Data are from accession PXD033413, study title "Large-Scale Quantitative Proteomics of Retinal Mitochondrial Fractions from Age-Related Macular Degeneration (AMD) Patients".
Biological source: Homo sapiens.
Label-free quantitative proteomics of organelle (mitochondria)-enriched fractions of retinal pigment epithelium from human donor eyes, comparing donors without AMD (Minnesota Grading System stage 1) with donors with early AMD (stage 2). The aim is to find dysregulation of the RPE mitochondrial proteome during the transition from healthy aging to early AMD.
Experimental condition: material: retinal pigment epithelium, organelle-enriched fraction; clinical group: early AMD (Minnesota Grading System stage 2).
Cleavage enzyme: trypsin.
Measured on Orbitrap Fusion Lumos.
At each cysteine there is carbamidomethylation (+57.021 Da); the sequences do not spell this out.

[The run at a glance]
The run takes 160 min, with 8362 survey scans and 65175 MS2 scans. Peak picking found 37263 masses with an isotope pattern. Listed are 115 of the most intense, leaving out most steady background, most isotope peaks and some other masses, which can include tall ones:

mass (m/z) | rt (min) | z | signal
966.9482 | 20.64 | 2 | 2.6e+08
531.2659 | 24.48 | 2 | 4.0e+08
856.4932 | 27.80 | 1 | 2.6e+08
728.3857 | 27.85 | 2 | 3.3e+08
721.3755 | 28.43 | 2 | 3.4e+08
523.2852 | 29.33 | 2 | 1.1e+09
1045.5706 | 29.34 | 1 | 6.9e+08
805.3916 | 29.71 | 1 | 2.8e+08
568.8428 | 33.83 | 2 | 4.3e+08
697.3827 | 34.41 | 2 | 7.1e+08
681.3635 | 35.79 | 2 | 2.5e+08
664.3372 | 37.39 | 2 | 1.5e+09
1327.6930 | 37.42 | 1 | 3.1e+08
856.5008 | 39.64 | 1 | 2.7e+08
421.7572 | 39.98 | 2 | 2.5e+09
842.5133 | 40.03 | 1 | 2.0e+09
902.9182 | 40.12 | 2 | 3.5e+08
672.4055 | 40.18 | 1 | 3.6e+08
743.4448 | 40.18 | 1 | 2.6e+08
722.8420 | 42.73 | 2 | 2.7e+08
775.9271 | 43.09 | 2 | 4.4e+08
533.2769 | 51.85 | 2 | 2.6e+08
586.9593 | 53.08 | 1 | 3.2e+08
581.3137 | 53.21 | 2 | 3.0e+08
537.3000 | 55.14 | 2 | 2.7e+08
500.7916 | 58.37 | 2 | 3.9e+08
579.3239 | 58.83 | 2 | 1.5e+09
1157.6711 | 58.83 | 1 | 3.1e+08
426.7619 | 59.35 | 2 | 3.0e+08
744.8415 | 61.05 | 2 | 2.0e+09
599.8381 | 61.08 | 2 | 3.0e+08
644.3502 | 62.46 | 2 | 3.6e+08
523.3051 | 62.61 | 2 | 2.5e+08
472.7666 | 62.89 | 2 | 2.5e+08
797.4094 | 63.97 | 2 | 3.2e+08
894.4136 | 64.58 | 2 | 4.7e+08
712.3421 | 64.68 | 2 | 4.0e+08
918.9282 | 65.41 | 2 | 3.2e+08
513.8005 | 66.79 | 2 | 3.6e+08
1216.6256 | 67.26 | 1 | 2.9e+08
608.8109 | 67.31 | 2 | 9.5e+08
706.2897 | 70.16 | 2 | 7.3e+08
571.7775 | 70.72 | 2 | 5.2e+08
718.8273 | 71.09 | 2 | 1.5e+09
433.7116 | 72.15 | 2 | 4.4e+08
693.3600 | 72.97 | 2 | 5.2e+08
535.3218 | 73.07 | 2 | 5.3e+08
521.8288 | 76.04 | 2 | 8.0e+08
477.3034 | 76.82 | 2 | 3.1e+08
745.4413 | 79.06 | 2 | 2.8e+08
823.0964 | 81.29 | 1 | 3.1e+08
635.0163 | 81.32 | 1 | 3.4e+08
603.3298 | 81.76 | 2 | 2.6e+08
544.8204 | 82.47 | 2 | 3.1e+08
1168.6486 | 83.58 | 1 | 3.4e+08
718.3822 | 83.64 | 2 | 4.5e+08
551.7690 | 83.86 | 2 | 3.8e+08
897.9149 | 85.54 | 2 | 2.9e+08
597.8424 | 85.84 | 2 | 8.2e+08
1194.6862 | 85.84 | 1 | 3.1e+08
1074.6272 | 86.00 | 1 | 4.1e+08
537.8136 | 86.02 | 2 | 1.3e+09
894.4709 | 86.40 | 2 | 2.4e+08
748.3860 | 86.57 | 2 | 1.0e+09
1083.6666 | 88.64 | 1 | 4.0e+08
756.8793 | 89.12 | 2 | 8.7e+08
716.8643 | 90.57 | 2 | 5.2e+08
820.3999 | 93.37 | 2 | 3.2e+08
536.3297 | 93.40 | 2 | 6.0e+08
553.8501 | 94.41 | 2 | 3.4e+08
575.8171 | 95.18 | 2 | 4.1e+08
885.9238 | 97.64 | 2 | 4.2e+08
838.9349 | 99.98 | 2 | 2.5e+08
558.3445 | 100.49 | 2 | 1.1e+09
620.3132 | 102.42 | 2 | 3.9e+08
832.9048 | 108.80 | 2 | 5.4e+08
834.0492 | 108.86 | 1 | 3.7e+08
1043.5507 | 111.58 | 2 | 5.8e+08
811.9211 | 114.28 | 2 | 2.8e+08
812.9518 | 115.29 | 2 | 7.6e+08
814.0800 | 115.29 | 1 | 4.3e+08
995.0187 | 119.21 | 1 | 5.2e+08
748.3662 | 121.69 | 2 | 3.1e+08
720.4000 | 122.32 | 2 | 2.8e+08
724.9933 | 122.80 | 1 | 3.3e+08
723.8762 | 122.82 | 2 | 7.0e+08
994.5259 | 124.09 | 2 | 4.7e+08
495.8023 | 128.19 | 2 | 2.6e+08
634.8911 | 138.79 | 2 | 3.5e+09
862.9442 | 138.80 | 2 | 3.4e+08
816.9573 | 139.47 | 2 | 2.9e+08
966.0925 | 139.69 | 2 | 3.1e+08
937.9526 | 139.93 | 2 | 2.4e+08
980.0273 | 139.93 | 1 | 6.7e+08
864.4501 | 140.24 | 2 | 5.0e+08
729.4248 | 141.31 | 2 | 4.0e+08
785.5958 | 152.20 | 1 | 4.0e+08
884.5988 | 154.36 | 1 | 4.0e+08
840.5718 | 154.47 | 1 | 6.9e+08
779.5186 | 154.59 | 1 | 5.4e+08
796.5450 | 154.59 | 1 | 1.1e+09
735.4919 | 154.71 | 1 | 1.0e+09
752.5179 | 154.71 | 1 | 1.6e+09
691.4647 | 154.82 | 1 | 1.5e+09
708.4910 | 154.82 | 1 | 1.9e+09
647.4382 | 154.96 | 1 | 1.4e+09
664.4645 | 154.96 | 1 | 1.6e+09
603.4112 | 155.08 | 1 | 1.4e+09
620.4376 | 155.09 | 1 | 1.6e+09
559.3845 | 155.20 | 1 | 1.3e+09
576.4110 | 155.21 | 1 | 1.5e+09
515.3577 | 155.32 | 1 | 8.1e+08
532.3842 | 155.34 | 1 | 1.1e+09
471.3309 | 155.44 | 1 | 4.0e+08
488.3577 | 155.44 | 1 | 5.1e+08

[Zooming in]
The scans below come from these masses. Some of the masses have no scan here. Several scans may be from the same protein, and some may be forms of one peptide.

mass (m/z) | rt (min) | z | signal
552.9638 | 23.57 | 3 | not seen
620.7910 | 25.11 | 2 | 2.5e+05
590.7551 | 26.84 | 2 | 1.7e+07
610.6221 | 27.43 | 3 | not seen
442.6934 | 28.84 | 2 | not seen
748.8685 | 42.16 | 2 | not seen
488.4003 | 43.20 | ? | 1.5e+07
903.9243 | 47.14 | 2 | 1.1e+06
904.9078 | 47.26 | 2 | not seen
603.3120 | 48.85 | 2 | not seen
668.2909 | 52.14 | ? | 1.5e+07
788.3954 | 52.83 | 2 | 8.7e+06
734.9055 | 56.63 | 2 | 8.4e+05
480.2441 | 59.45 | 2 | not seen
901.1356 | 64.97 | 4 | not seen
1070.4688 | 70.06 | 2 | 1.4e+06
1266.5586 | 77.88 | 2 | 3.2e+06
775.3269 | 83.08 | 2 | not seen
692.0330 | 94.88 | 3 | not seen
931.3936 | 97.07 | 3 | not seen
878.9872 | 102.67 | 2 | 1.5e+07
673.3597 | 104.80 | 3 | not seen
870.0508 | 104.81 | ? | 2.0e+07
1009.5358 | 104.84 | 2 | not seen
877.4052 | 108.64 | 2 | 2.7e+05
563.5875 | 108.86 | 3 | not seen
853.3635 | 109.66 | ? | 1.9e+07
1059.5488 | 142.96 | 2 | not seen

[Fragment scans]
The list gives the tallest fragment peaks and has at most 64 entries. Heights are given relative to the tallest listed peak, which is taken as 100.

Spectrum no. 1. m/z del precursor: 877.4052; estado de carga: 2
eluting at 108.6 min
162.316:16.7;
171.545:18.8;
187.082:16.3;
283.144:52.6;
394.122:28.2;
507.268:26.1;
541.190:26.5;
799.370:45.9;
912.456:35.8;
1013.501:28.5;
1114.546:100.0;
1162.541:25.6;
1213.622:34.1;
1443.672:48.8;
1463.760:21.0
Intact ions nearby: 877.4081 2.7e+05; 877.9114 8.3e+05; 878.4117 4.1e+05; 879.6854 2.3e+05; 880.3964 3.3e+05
Proposed sequence: FYDDVTTLYEGFQR - 99%
Source protein: Long-chain-fatty-acid--CoA ligase 1 (ACSL1, P33121)
Marked peaks: 507.27 -> y4, 799.37 -> y6, 912.46 -> y7, 1013.50 -> y8, 1114.55 -> y9, 1213.62 -> y10, 1443.67 -> y12, 541.19 -> b4, 283.14 -> a2, 394.12 -> int YDD

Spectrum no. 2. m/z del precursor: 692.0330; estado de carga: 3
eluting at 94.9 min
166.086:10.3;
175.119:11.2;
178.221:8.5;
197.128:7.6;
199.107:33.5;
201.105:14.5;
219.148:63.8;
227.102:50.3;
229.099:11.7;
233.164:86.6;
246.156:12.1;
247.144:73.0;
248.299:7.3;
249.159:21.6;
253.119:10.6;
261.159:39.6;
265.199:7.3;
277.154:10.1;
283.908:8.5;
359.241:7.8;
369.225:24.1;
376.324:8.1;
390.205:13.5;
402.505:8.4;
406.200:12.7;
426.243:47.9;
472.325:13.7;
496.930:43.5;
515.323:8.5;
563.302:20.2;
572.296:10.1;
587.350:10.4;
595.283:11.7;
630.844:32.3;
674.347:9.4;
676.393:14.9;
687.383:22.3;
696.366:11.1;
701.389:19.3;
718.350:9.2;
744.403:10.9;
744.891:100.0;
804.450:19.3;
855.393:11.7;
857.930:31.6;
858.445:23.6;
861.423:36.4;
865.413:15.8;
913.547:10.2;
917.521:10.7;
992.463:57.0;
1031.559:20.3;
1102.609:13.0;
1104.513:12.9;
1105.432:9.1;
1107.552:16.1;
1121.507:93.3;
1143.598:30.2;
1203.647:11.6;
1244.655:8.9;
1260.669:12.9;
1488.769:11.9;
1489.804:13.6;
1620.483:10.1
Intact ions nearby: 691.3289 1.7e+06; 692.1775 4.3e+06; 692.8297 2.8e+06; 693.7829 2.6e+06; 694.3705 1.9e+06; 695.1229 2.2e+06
Proposed sequence: VFLPEPMGTANIQLHGPPR - 99%
Source protein: Basigin (BSG, P35613)
Marked peaks: 175.12 -> y1, 369.23 -> y3, 426.24 -> y4, 563.30 -> y5, 676.39 -> y6, 804.45 -> y7, 917.52 -> y8, 1031.56 -> y9, 1102.61 -> y10, 1203.65 -> y11, 1260.67 -> y12, 630.84 -> y12^2, 696.37 -> y13^2, 1488.77 -> y14, 744.89 -> y14^2, 857.93 -> y16^2, 572.30 -> y16^3, 247.14 -> b2, 219.15 -> a2

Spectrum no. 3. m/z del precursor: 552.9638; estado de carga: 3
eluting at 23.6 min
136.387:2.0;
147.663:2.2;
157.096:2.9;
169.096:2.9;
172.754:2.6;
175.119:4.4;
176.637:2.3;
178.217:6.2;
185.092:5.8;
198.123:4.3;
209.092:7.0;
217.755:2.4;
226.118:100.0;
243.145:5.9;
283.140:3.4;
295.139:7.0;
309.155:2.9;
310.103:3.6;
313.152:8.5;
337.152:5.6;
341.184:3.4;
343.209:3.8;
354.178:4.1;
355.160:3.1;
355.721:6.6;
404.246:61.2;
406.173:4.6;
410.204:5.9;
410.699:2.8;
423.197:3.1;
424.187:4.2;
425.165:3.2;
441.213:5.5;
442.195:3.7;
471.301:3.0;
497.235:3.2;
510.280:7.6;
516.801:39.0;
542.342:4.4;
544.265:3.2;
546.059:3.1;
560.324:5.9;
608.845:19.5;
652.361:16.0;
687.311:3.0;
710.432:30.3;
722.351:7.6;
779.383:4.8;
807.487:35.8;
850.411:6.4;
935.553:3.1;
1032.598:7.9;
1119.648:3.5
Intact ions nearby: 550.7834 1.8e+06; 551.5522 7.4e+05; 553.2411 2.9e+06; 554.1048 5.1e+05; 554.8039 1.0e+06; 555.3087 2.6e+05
Proposed sequence: AGPQSPSPGAPPAAKPAR - 99%
Source protein: Tetraspanin-10 (TSPAN10, Q9H1Z9)
Marked peaks: 175.12 -> y1, 343.21 -> y3, 471.30 -> y4, 542.34 -> y5, 710.43 -> y7, 355.72 -> y7^2, 807.49 -> y8, 404.25 -> y8^2, 935.55 -> y10, 1032.60 -> y11, 516.80 -> y11^2, 1119.65 -> y12, 560.32 -> y12^2, 608.85 -> y13^2, 652.36 -> y14^2, 510.28 -> y16^3, 226.12 -> b3, 354.18 -> b4, 441.21 -> b5, 722.35 -> b8, 779.38 -> b9, 850.41 -> b10, 337.15 -> b4-17, 423.20 -> b5-18, 424.19 -> b5-17, 198.12 -> a3, 157.10 -> int SP-28, 169.10 -> int AP, 185.09 -> int SP, 283.14 -> int GPQ, 295.14 -> int PQS-18, 313.15 -> int PQS, 410.20 -> int PQSP, 497.24 -> int PQSPS

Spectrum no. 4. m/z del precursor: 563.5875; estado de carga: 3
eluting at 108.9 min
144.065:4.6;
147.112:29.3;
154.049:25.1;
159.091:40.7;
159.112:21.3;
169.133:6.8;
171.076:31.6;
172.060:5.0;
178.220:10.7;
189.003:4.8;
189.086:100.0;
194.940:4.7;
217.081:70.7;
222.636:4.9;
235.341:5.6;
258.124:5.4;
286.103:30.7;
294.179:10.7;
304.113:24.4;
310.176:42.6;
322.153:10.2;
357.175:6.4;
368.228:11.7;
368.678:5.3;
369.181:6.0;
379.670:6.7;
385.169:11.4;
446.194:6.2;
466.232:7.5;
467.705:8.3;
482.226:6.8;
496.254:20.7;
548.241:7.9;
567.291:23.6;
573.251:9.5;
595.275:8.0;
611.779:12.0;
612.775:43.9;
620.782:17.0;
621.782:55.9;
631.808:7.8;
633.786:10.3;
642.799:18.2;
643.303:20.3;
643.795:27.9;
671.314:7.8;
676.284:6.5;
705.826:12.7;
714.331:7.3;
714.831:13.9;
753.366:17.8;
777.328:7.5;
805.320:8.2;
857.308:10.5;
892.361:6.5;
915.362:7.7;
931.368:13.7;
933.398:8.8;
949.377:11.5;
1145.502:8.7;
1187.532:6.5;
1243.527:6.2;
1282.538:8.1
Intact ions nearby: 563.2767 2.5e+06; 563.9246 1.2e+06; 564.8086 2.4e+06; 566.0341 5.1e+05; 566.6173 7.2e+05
Proposed sequence: SESVPPVTDWAWYK, carrying an aluminium ion in place of three protons (+23.958 Da) at an undetermined site - 90%
Source protein: Basigin (BSG, P35613)
Marked peaks: 147.11 -> y1, 310.18 -> y2, 496.25 -> y3, 567.29 -> y4, 753.37 -> y5, 892.36 -> y6, 643.80 -> y10^2, 217.08 -> b2, 304.11 -> b3, 368.68 -> y5-17^2, 286.10 -> b3-18, 385.17 -> b4-18, 482.23 -> b5-18, 189.09 -> a2, 258.12 -> int WA, 294.18 -> int VPP, 159.09 -> Imm-W

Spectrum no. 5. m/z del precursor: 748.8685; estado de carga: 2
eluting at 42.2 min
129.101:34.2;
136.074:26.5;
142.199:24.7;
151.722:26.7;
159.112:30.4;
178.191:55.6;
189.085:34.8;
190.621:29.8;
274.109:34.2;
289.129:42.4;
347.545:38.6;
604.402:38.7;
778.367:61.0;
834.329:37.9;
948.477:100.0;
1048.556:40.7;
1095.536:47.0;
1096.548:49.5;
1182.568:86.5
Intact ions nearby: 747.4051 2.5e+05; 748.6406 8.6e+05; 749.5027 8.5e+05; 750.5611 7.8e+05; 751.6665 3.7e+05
Proposed sequence: VSQSFGLQTTSADR - 90%
Source protein: Intermembrane lipid transfer protein VPS13D (VPS13D, Q5THJ4)
Marked peaks: 778.37 -> y7, 1095.54 -> y10, 1182.57 -> y11, 948.48 -> b9, 159.11 -> a2, 1096.55 -> y10 iso1

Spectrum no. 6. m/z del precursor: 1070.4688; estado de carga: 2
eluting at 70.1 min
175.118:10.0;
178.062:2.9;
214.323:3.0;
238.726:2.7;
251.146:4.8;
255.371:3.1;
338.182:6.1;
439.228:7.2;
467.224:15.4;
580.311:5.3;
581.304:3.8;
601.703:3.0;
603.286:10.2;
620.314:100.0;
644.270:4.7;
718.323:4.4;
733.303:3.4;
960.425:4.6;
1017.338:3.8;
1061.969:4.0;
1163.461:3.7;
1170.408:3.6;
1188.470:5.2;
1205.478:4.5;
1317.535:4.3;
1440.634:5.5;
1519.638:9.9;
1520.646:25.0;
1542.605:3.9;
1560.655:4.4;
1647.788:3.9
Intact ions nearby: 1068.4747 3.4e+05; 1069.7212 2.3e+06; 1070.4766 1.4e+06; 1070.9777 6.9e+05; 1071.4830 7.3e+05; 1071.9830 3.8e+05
Proposed sequence: SELHIENLNMEADPGQYR with an aluminium ion in place of three protons (+23.958 Da); the site is not settled - 40%
Source protein: Basigin (BSG, P35613), if the peptide is right
Marked peaks: 175.12 -> y1, 338.18 -> y2, 620.31 -> y5, 1560.66 -> y13, 467.22 -> b4, 580.31 -> b5, 733.30 -> b6, 960.43 -> b8, 1520.65 -> b13, 603.29 -> y5-17, 718.32 -> y6-17, 1163.46 -> y10-17, 1542.61 -> y13-18, 1188.47 -> b10-17, 1317.54 -> b11-17, 439.23 -> a4, 1061.97 -> p-17^2

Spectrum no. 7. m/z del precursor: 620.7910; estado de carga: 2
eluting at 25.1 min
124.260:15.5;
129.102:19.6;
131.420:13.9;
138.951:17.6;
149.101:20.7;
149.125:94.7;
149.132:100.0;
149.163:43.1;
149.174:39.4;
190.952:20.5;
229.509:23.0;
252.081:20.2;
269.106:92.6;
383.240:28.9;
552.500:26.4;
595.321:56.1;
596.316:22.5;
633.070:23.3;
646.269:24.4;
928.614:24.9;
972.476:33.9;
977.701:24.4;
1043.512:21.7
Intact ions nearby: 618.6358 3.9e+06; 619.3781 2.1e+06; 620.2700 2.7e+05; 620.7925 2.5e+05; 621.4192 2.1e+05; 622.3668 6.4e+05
Proposed sequence: MHYVDPDHVK - 90%
Source protein: Lactosylceramide alpha-2,3-sialyltransferase (ST3GAL5, Q9UNP4)
Marked peaks: 383.24 -> y3, 595.32 -> y5, 972.48 -> y8, 269.11 -> b2, 646.27 -> b5, 129.10 -> y1-18

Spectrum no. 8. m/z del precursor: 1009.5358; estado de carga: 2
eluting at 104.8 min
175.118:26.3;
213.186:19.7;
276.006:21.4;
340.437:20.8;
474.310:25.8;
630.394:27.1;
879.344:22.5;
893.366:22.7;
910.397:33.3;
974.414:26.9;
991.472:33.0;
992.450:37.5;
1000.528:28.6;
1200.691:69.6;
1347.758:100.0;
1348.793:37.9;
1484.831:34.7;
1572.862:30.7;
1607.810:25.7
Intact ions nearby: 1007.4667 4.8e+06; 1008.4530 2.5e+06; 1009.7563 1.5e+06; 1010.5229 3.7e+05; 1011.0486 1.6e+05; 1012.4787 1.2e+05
Proposed sequence: SPVYSHFNETLLGVSVIR - 90%
Source protein: Multidrug resistance-associated protein 1 (ABCC1, P33527)
Marked peaks: 175.12 -> y1, 474.31 -> y4, 630.39 -> y6, 1200.69 -> y11, 1347.76 -> y12, 1484.83 -> y13, 1000.53 -> p-18^2

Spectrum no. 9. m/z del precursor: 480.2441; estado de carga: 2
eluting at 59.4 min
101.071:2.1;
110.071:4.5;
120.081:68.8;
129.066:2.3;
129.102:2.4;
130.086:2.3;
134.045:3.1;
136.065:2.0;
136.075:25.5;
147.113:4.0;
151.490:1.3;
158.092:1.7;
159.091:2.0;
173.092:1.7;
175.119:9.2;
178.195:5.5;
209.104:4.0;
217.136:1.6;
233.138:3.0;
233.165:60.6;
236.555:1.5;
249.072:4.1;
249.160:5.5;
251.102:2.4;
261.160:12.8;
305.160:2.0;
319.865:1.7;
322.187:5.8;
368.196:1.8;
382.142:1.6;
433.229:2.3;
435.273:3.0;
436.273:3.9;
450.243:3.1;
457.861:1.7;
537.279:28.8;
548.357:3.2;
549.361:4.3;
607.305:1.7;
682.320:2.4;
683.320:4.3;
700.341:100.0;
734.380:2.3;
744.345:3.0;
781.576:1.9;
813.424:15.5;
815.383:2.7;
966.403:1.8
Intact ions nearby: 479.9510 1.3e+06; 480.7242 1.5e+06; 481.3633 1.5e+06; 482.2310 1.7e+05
Proposed sequence: HALIIYDD - 80%
Source protein: ATP synthase F(1) complex subunit alpha, mitochondrial (ATP5F1A, P25705), if the peptide is right
Marked peaks: 134.05 -> y1, 249.07 -> y2, 209.10 -> b2, 322.19 -> b3, 435.27 -> b4, 548.36 -> b5, 110.07 -> Imm-H, 136.08 -> Imm-Y

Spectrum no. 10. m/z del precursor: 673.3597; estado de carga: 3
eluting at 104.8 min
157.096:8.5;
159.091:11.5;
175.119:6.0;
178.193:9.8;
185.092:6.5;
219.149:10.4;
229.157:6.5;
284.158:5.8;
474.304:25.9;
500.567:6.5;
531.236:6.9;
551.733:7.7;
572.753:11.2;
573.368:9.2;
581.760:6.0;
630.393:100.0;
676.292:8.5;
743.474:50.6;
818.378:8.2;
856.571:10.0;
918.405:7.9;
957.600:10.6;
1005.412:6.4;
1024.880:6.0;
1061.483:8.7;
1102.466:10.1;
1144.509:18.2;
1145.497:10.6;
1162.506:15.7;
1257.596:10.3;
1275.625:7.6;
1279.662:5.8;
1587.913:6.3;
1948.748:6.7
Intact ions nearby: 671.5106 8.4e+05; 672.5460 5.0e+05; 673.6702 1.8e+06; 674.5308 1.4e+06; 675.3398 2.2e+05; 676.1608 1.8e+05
Same neutral mass as scan 8, at another charge and at about the same time. Shared peaks include scan 8's y1, y4 and y6.
Proposed sequence: SPVYSHFNETLLGVSVIR - 99%
Source protein: Multidrug resistance-associated protein 1 (ABCC1, P33527)
Marked peaks: 175.12 -> y1, 474.30 -> y4, 573.37 -> y5, 630.39 -> y6, 743.47 -> y7, 856.57 -> y8, 957.60 -> y9, 185.09 -> b2, 284.16 -> b3, 818.38 -> b7, 1061.48 -> b9, 531.24 -> b9^2, 1162.51 -> b10, 581.76 -> b10^2, 1275.63 -> b11, 1144.51 -> b10-18, 1145.50 -> b10-17, 572.75 -> b10-18^2, 1257.60 -> b11-18, 157.10 -> a2

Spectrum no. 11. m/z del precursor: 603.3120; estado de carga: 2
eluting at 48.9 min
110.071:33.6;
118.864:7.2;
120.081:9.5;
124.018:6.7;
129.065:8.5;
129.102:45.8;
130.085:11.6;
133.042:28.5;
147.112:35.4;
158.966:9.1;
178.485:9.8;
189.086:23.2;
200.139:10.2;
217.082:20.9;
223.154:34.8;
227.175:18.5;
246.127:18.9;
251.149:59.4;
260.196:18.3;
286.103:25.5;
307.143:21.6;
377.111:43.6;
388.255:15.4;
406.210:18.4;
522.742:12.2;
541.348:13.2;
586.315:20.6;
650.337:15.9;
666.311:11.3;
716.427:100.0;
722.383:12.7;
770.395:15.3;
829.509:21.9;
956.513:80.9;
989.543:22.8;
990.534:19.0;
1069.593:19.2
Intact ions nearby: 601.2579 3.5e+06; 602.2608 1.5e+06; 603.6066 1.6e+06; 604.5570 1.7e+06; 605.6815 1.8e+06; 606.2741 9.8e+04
Proposed sequence: SECIGSALIQK - 98%
Source protein: Long-chain-fatty-acid--CoA ligase 1 (ACSL1, P33121)
Marked peaks: 147.11 -> y1, 388.26 -> y3, 716.43 -> y7, 829.51 -> y8, 989.54 -> y9, 217.08 -> b2, 377.11 -> b3, 129.10 -> y1-18, 130.09 -> y1-17, 189.09 -> a2, 133.04 -> Imm-C(cam)

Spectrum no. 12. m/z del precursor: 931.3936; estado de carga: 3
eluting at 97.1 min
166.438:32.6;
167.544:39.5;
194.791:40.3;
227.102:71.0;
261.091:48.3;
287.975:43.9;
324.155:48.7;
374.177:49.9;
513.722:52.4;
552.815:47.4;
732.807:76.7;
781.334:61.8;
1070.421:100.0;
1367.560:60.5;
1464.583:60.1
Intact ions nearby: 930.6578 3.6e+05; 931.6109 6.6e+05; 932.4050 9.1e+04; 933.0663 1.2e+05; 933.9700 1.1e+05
Proposed sequence: MELMTPAACPEPPPEAPTEDDHDEL - 90%
Source protein: Glucosidase 2 subunit beta (PRKCSH, P14314)
Marked peaks: 1070.42 -> y9, 1367.56 -> y12, 1464.58 -> y13, 732.81 -> y13^2, 781.33 -> y14^2, 261.09 -> b2, 374.18 -> b3, 227.10 -> int PE, 324.16 -> int PEP

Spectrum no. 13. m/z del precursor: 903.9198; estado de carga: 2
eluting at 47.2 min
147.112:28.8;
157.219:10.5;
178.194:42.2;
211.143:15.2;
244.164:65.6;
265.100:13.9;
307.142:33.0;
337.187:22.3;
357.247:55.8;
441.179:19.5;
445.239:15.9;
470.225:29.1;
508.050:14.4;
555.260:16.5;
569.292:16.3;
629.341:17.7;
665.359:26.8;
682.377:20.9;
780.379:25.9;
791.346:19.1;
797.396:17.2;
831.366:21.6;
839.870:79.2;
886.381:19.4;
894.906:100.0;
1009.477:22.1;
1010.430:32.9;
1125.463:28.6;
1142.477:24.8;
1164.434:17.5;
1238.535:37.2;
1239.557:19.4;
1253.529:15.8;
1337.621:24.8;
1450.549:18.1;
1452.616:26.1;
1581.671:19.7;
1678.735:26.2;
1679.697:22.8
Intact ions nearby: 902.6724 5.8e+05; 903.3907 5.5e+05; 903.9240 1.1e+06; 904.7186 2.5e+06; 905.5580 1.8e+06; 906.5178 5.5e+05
Proposed sequence: KPEDVLDDDDAGSAPLK + a sodium ion in place of a proton (+21.982 Da) (site open) - 90%
Source protein: Basigin (BSG, P35613)
Marked peaks: 147.11 -> y1, 357.25 -> y3, 780.38 -> y8, 1010.43 -> y10, 1125.46 -> y11, 1238.54 -> y12, 1337.62 -> y13, 1581.67 -> y15, 791.35 -> y15^2, 1678.74 -> y16, 839.87 -> y16^2, 470.23 -> b4, 569.29 -> b5, 682.38 -> b6, 797.40 -> b7, 831.37 -> y16-17^2, 337.19 -> b3-18, 665.36 -> b6-17, 894.91 -> p-18^2, 211.14 -> int PL

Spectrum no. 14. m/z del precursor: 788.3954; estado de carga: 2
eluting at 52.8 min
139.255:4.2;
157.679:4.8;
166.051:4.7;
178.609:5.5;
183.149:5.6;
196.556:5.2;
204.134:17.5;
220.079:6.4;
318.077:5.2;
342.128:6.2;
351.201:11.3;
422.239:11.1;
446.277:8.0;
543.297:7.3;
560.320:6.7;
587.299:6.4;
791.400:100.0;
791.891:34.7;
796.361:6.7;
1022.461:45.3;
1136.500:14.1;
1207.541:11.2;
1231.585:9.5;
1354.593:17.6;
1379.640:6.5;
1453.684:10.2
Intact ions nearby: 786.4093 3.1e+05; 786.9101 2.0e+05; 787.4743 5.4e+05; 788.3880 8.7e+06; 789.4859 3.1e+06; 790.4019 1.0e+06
Proposed sequence: APDLM(ox)QIM(ox)EAVLGR - 60%
Source protein: Villin-like protein (VILL, O15195), if the peptide is right
Marked peaks: 791.40 -> y7, 1231.59 -> b11

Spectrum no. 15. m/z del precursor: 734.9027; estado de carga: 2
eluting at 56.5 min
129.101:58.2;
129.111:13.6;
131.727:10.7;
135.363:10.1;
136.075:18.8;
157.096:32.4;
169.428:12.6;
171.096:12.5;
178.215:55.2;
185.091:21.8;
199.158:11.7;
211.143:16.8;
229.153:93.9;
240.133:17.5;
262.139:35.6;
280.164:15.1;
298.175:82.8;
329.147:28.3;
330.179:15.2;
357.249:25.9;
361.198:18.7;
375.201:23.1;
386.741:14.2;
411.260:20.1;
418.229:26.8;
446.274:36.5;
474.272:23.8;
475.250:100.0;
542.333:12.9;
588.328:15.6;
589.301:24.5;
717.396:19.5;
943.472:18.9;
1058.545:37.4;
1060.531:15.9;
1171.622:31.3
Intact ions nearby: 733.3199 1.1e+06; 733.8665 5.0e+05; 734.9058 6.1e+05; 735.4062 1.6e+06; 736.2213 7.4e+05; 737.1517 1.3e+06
Proposed sequence: SPLLSQETAGQKPL - 90%
Source protein: Tetraspanin-10 (TSPAN10, Q9H1Z9)
Marked peaks: 229.15 -> y2, 357.25 -> y3, 542.33 -> y5, 1058.55 -> y10, 1171.62 -> y11, 185.09 -> b2, 298.18 -> b3, 411.26 -> b4, 211.14 -> y2-18, 280.16 -> b3-18, 157.10 -> a2

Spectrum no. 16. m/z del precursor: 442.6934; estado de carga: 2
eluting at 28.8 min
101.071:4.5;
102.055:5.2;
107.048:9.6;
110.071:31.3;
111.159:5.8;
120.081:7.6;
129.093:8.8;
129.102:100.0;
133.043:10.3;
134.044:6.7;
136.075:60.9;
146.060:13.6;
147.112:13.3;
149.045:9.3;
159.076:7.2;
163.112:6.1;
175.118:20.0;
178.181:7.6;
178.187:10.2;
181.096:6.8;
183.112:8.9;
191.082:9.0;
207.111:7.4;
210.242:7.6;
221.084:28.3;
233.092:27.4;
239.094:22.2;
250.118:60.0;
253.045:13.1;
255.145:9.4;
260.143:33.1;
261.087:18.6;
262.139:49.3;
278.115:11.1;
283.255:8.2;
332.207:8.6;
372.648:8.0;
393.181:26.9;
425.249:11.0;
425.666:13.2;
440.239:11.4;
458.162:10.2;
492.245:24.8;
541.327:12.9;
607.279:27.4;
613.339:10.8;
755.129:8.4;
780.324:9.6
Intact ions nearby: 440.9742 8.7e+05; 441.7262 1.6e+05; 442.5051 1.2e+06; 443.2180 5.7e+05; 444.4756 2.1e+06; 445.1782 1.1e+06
Proposed sequence: NYDVMKD - 98%
Source protein: Cytochrome c oxidase subunit 6C (COX6C, P09669)
Marked peaks: 134.04 -> y1, 262.14 -> y2, 393.18 -> y3, 492.25 -> y4, 607.28 -> y5, 278.12 -> b2, 261.09 -> b2-17, 250.12 -> a2, 136.08 -> Imm-Y

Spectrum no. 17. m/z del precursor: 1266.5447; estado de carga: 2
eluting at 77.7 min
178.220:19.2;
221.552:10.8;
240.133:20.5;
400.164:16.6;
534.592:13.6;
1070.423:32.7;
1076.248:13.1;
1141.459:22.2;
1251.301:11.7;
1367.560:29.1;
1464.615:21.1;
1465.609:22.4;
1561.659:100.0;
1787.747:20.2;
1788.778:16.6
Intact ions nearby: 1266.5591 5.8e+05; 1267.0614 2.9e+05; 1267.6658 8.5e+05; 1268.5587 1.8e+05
Against scan 12, the neutral mass is about 260.08 Da lighter. Shared peaks include scan 12's y9, y12 and y13.
Proposed sequence: LMTPAACPEPPPEAPTEDDHDEL - 90%
Source protein: Glucosidase 2 subunit beta (PRKCSH, P14314)
Marked peaks: 1070.42 -> y9, 1141.46 -> y10, 1367.56 -> y12, 1464.62 -> y13, 1561.66 -> y14, 1787.75 -> y16, 240.13 -> int PAA, 400.16 -> int PAAC, 1465.61 -> y13 iso1

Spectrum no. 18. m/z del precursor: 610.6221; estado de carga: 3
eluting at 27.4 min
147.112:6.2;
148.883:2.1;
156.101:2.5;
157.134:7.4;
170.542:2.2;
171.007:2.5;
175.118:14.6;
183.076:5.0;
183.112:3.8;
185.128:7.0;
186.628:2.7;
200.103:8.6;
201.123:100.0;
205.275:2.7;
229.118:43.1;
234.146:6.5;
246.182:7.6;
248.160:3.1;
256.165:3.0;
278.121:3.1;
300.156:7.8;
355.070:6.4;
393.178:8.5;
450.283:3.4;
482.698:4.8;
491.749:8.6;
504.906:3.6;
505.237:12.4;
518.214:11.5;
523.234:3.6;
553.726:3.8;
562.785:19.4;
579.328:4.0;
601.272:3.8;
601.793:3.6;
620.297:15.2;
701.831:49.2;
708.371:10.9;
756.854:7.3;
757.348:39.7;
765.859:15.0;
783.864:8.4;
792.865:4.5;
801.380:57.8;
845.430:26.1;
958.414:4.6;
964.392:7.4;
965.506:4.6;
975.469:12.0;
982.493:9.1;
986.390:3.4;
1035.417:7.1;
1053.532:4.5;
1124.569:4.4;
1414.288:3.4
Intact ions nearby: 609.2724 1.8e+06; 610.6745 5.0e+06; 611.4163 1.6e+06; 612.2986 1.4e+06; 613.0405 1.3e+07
Proposed sequence: DLAQYDAAHHEEFKR - 99%
Source protein: Nucleobindin-1 (NUCB1, Q02818)
Marked peaks: 175.12 -> y1, 450.28 -> y3, 579.33 -> y4, 708.37 -> y5, 845.43 -> y6, 982.49 -> y7, 491.75 -> y7^2, 1053.53 -> y8, 1124.57 -> y9, 562.79 -> y9^2, 620.30 -> y10^2, 701.83 -> y11^2, 765.86 -> y12^2, 801.38 -> y13^2, 229.12 -> b2, 300.16 -> b3, 756.85 -> y12-18^2, 757.35 -> y12-17^2, 792.87 -> y13-17^2, 201.12 -> a2, 157.13 -> int LA-28, 185.13 -> int LA, 200.10 -> int AQ

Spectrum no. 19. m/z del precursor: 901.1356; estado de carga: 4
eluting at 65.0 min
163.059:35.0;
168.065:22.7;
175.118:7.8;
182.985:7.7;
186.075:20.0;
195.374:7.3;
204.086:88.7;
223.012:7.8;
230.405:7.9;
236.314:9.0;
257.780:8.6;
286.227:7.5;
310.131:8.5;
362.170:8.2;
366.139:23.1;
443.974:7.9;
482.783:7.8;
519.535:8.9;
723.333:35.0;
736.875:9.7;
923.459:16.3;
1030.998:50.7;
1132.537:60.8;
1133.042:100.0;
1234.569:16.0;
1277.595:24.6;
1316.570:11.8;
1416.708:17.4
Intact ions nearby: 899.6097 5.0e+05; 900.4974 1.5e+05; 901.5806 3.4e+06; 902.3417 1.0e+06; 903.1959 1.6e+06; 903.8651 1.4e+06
Proposed sequence: N(HexNAc2Hex7)ESDKAPWPLSLPGCPHR - 90%
Source protein: Lysosomal acid phosphatase (ACP2, P11117)
Marked peaks: 175.12 -> y1, 723.33 -> y6, 362.17 -> y6^2, 1416.71 -> y12, 168.07 -> HexNAc-2H2O, 186.08 -> HexNAc-H2O, 204.09 -> HexNAc, 366.14 -> HexHexNAc, 1031.00 -> Y0^2, 1132.54 -> Y1^2, 1133.04 -> Y1^2 iso1

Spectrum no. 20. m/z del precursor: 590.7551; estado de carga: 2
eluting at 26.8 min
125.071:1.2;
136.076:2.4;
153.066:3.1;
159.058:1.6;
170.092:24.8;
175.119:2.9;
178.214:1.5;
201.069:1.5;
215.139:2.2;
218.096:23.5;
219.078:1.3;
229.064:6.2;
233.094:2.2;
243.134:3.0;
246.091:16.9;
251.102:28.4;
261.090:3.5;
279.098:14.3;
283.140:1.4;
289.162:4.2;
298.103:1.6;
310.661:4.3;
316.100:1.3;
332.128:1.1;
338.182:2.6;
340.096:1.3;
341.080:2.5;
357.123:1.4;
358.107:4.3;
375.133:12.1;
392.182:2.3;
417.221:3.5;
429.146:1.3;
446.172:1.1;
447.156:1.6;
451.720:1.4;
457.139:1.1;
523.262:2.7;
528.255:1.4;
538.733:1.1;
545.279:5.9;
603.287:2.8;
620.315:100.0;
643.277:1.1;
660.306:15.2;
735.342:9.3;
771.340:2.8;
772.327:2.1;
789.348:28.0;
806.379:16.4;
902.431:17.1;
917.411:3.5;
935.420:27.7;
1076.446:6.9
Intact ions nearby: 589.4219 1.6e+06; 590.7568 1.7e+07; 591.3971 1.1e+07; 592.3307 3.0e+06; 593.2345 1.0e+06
Proposed sequence: NMEADPGQYR - 99%
Source protein: Basigin (BSG, P35613)
Marked peaks: 175.12 -> y1, 338.18 -> y2, 523.26 -> y4, 620.32 -> y5, 310.66 -> y5^2, 735.34 -> y6, 806.38 -> y7, 935.42 -> y8, 246.09 -> b2, 375.13 -> b3, 446.17 -> b4, 603.29 -> y5-17, 789.35 -> y7-17, 917.41 -> y8-18, 229.06 -> b2-17, 357.12 -> b3-18, 358.11 -> b3-17, 429.15 -> b4-17, 218.10 -> a2, 233.09 -> int ME-28, 261.09 -> int ME, 283.14 -> int PGQ, 332.13 -> int MEA, 447.16 -> int MEAD, 136.08 -> Imm-Y

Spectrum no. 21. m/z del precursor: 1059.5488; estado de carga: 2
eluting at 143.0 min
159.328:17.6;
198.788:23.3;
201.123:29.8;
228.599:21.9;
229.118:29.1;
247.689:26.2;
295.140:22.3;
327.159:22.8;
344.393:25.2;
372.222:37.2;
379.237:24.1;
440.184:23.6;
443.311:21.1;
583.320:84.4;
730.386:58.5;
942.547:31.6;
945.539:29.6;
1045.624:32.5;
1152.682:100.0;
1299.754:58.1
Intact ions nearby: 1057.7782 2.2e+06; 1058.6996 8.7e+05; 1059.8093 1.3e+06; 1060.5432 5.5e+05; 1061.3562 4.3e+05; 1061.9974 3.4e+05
Proposed sequence: DLATEGTMFPLLVFPNPQK - 90%
Source protein: Intermembrane lipid transfer protein VPS13D (VPS13D, Q5THJ4)
Marked peaks: 372.22 -> y3, 583.32 -> y5, 730.39 -> y6, 942.55 -> y8, 1152.68 -> y10, 1299.75 -> y11, 229.12 -> b2, 201.12 -> a2

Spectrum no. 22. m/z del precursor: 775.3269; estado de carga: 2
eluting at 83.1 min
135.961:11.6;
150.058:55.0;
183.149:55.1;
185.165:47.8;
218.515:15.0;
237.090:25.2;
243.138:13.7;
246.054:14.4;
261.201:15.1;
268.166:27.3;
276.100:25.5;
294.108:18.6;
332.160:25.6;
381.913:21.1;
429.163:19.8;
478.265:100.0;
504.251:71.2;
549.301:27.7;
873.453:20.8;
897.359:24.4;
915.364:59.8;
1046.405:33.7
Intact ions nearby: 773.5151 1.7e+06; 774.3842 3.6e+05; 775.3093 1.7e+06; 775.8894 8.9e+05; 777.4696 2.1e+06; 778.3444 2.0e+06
Proposed sequence: SPEDSQAAEMPIGSM - 90%
Source protein: Zinc transporter ZIP12 (SLC39A12, Q504Y0)
Marked peaks: 150.06 -> y1, 237.09 -> y2, 294.11 -> y3, 504.25 -> y5, 429.16 -> b4, 915.36 -> b9, 1046.41 -> b10, 276.10 -> y3-18, 897.36 -> b9-18, 268.17 -> int PIG

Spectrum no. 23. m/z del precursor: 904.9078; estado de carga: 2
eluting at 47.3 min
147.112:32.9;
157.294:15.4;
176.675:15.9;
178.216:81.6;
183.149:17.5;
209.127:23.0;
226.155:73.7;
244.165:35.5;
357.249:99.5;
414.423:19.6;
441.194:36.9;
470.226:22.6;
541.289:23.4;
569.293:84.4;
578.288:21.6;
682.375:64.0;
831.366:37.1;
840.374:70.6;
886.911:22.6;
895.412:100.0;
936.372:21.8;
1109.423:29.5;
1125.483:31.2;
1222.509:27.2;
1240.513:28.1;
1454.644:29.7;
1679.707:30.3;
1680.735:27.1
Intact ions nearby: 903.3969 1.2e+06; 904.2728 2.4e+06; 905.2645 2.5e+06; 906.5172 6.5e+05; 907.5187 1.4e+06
Against scan 13, this peptide measures about 1.98 Da heavier. The peaks in common include scan 13's b4, b5, b6, y1 and y3. Moved by the same mass: that scan's y12 to 1240.51, y16 to 1680.74.
Proposed sequence: KPEDVLDDDDAGSAPLK, carrying an aluminium ion in place of three protons (+23.958 Da) at an undetermined site - 90%
Source protein: Basigin (BSG, P35613)
Marked peaks: 147.11 -> y1, 357.25 -> y3, 1240.51 -> y12, 1454.64 -> y14, 1680.74 -> y16, 226.16 -> b2, 470.23 -> b4, 569.29 -> b5, 682.38 -> b6, 936.37 -> b8, 1109.42 -> y11-18, 1222.51 -> y12-18, 209.13 -> b2-17, 441.19 -> int PEDV

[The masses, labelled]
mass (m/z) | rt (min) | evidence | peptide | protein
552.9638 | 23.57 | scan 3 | AGPQSPSPGAPPAAKPAR | TSPAN10
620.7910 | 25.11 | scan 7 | MHYVDPDHVK | ST3GAL5
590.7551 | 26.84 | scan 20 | NMEADPGQYR | BSG
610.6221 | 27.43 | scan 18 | DLAQYDAAHHEEFKR | NUCB1
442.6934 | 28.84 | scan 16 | NYDVMKD | COX6C
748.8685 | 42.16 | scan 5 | VSQSFGLQTTSADR | VPS13D
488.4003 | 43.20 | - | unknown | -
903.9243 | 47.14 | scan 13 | KPEDVLDDDDAGSAPLK and a sodium ion in place of a proton (+21.982 Da), position not fixed by the fragments | BSG
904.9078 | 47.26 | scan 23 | KPEDVLDDDDAGSAPLK plus an aluminium ion in place of three protons (+23.958 Da), site not determined | BSG
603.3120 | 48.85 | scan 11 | SECIGSALIQK | ACSL1
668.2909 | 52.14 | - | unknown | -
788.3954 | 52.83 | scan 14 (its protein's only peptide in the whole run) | APDLM(ox)QIM(ox)EAVLGR (uncertain) | VILL, if the peptide is right (rests on one peptide)
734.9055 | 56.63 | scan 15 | SPLLSQETAGQKPL | TSPAN10
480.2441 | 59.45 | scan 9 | HALIIYDD (uncertain) | ATP5F1A, if the peptide is right
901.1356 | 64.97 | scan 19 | N(HexNAc2Hex7)ESDKAPWPLSLPGCPHR | ACP2
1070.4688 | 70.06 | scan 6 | SELHIENLNMEADPGQYR with an aluminium ion in place of three protons (+23.958 Da); the site is not settled (only a guess) | BSG, if the peptide is right
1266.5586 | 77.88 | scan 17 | LMTPAACPEPPPEAPTEDDHDEL | PRKCSH
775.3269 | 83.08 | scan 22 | SPEDSQAAEMPIGSM | SLC39A12
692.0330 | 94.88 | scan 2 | VFLPEPMGTANIQLHGPPR | BSG
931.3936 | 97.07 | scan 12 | MELMTPAACPEPPPEAPTEDDHDEL | PRKCSH
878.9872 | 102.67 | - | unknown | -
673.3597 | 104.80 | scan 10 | SPVYSHFNETLLGVSVIR | ABCC1
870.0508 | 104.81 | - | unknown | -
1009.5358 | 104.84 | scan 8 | SPVYSHFNETLLGVSVIR | ABCC1
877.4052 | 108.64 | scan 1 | FYDDVTTLYEGFQR | ACSL1
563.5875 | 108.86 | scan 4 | SESVPPVTDWAWYK + an aluminium ion in place of three protons (+23.958 Da) (site open) | BSG
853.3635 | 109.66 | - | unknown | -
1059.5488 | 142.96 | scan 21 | DLATEGTMFPLLVFPNPQK | VPS13D

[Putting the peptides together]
- Scans 1 and 11: 2 peptides of Long-chain-fatty-acid--CoA ligase 1 (ACSL1, P33121). These scans cover residues 85-98 and 130-140 of its 698 residues.
- Scans 2, 4, 13, 20 and 23: 4 peptides of Basigin (BSG, P35613). These scans cover residues 204-222, 244-257, 291-300 and 350-366 of its 385 residues. Scan 6 may belong here too.
- Scans 3 and 15: 2 peptides of Tetraspanin-10 (TSPAN10, Q9H1Z9). These scans cover residues 7-20 and 337-354 of its 355 residues.
- Scans 5 and 21: 2 peptides of Intermembrane lipid transfer protein VPS13D (VPS13D, Q5THJ4). These scans cover residues 559-577 and 582-595 of its 4388 residues.
- Scans 12 and 17: 2 peptides of Glucosidase 2 subunit beta (PRKCSH, P14314). These scans cover residues 504-528 of its 528 residues.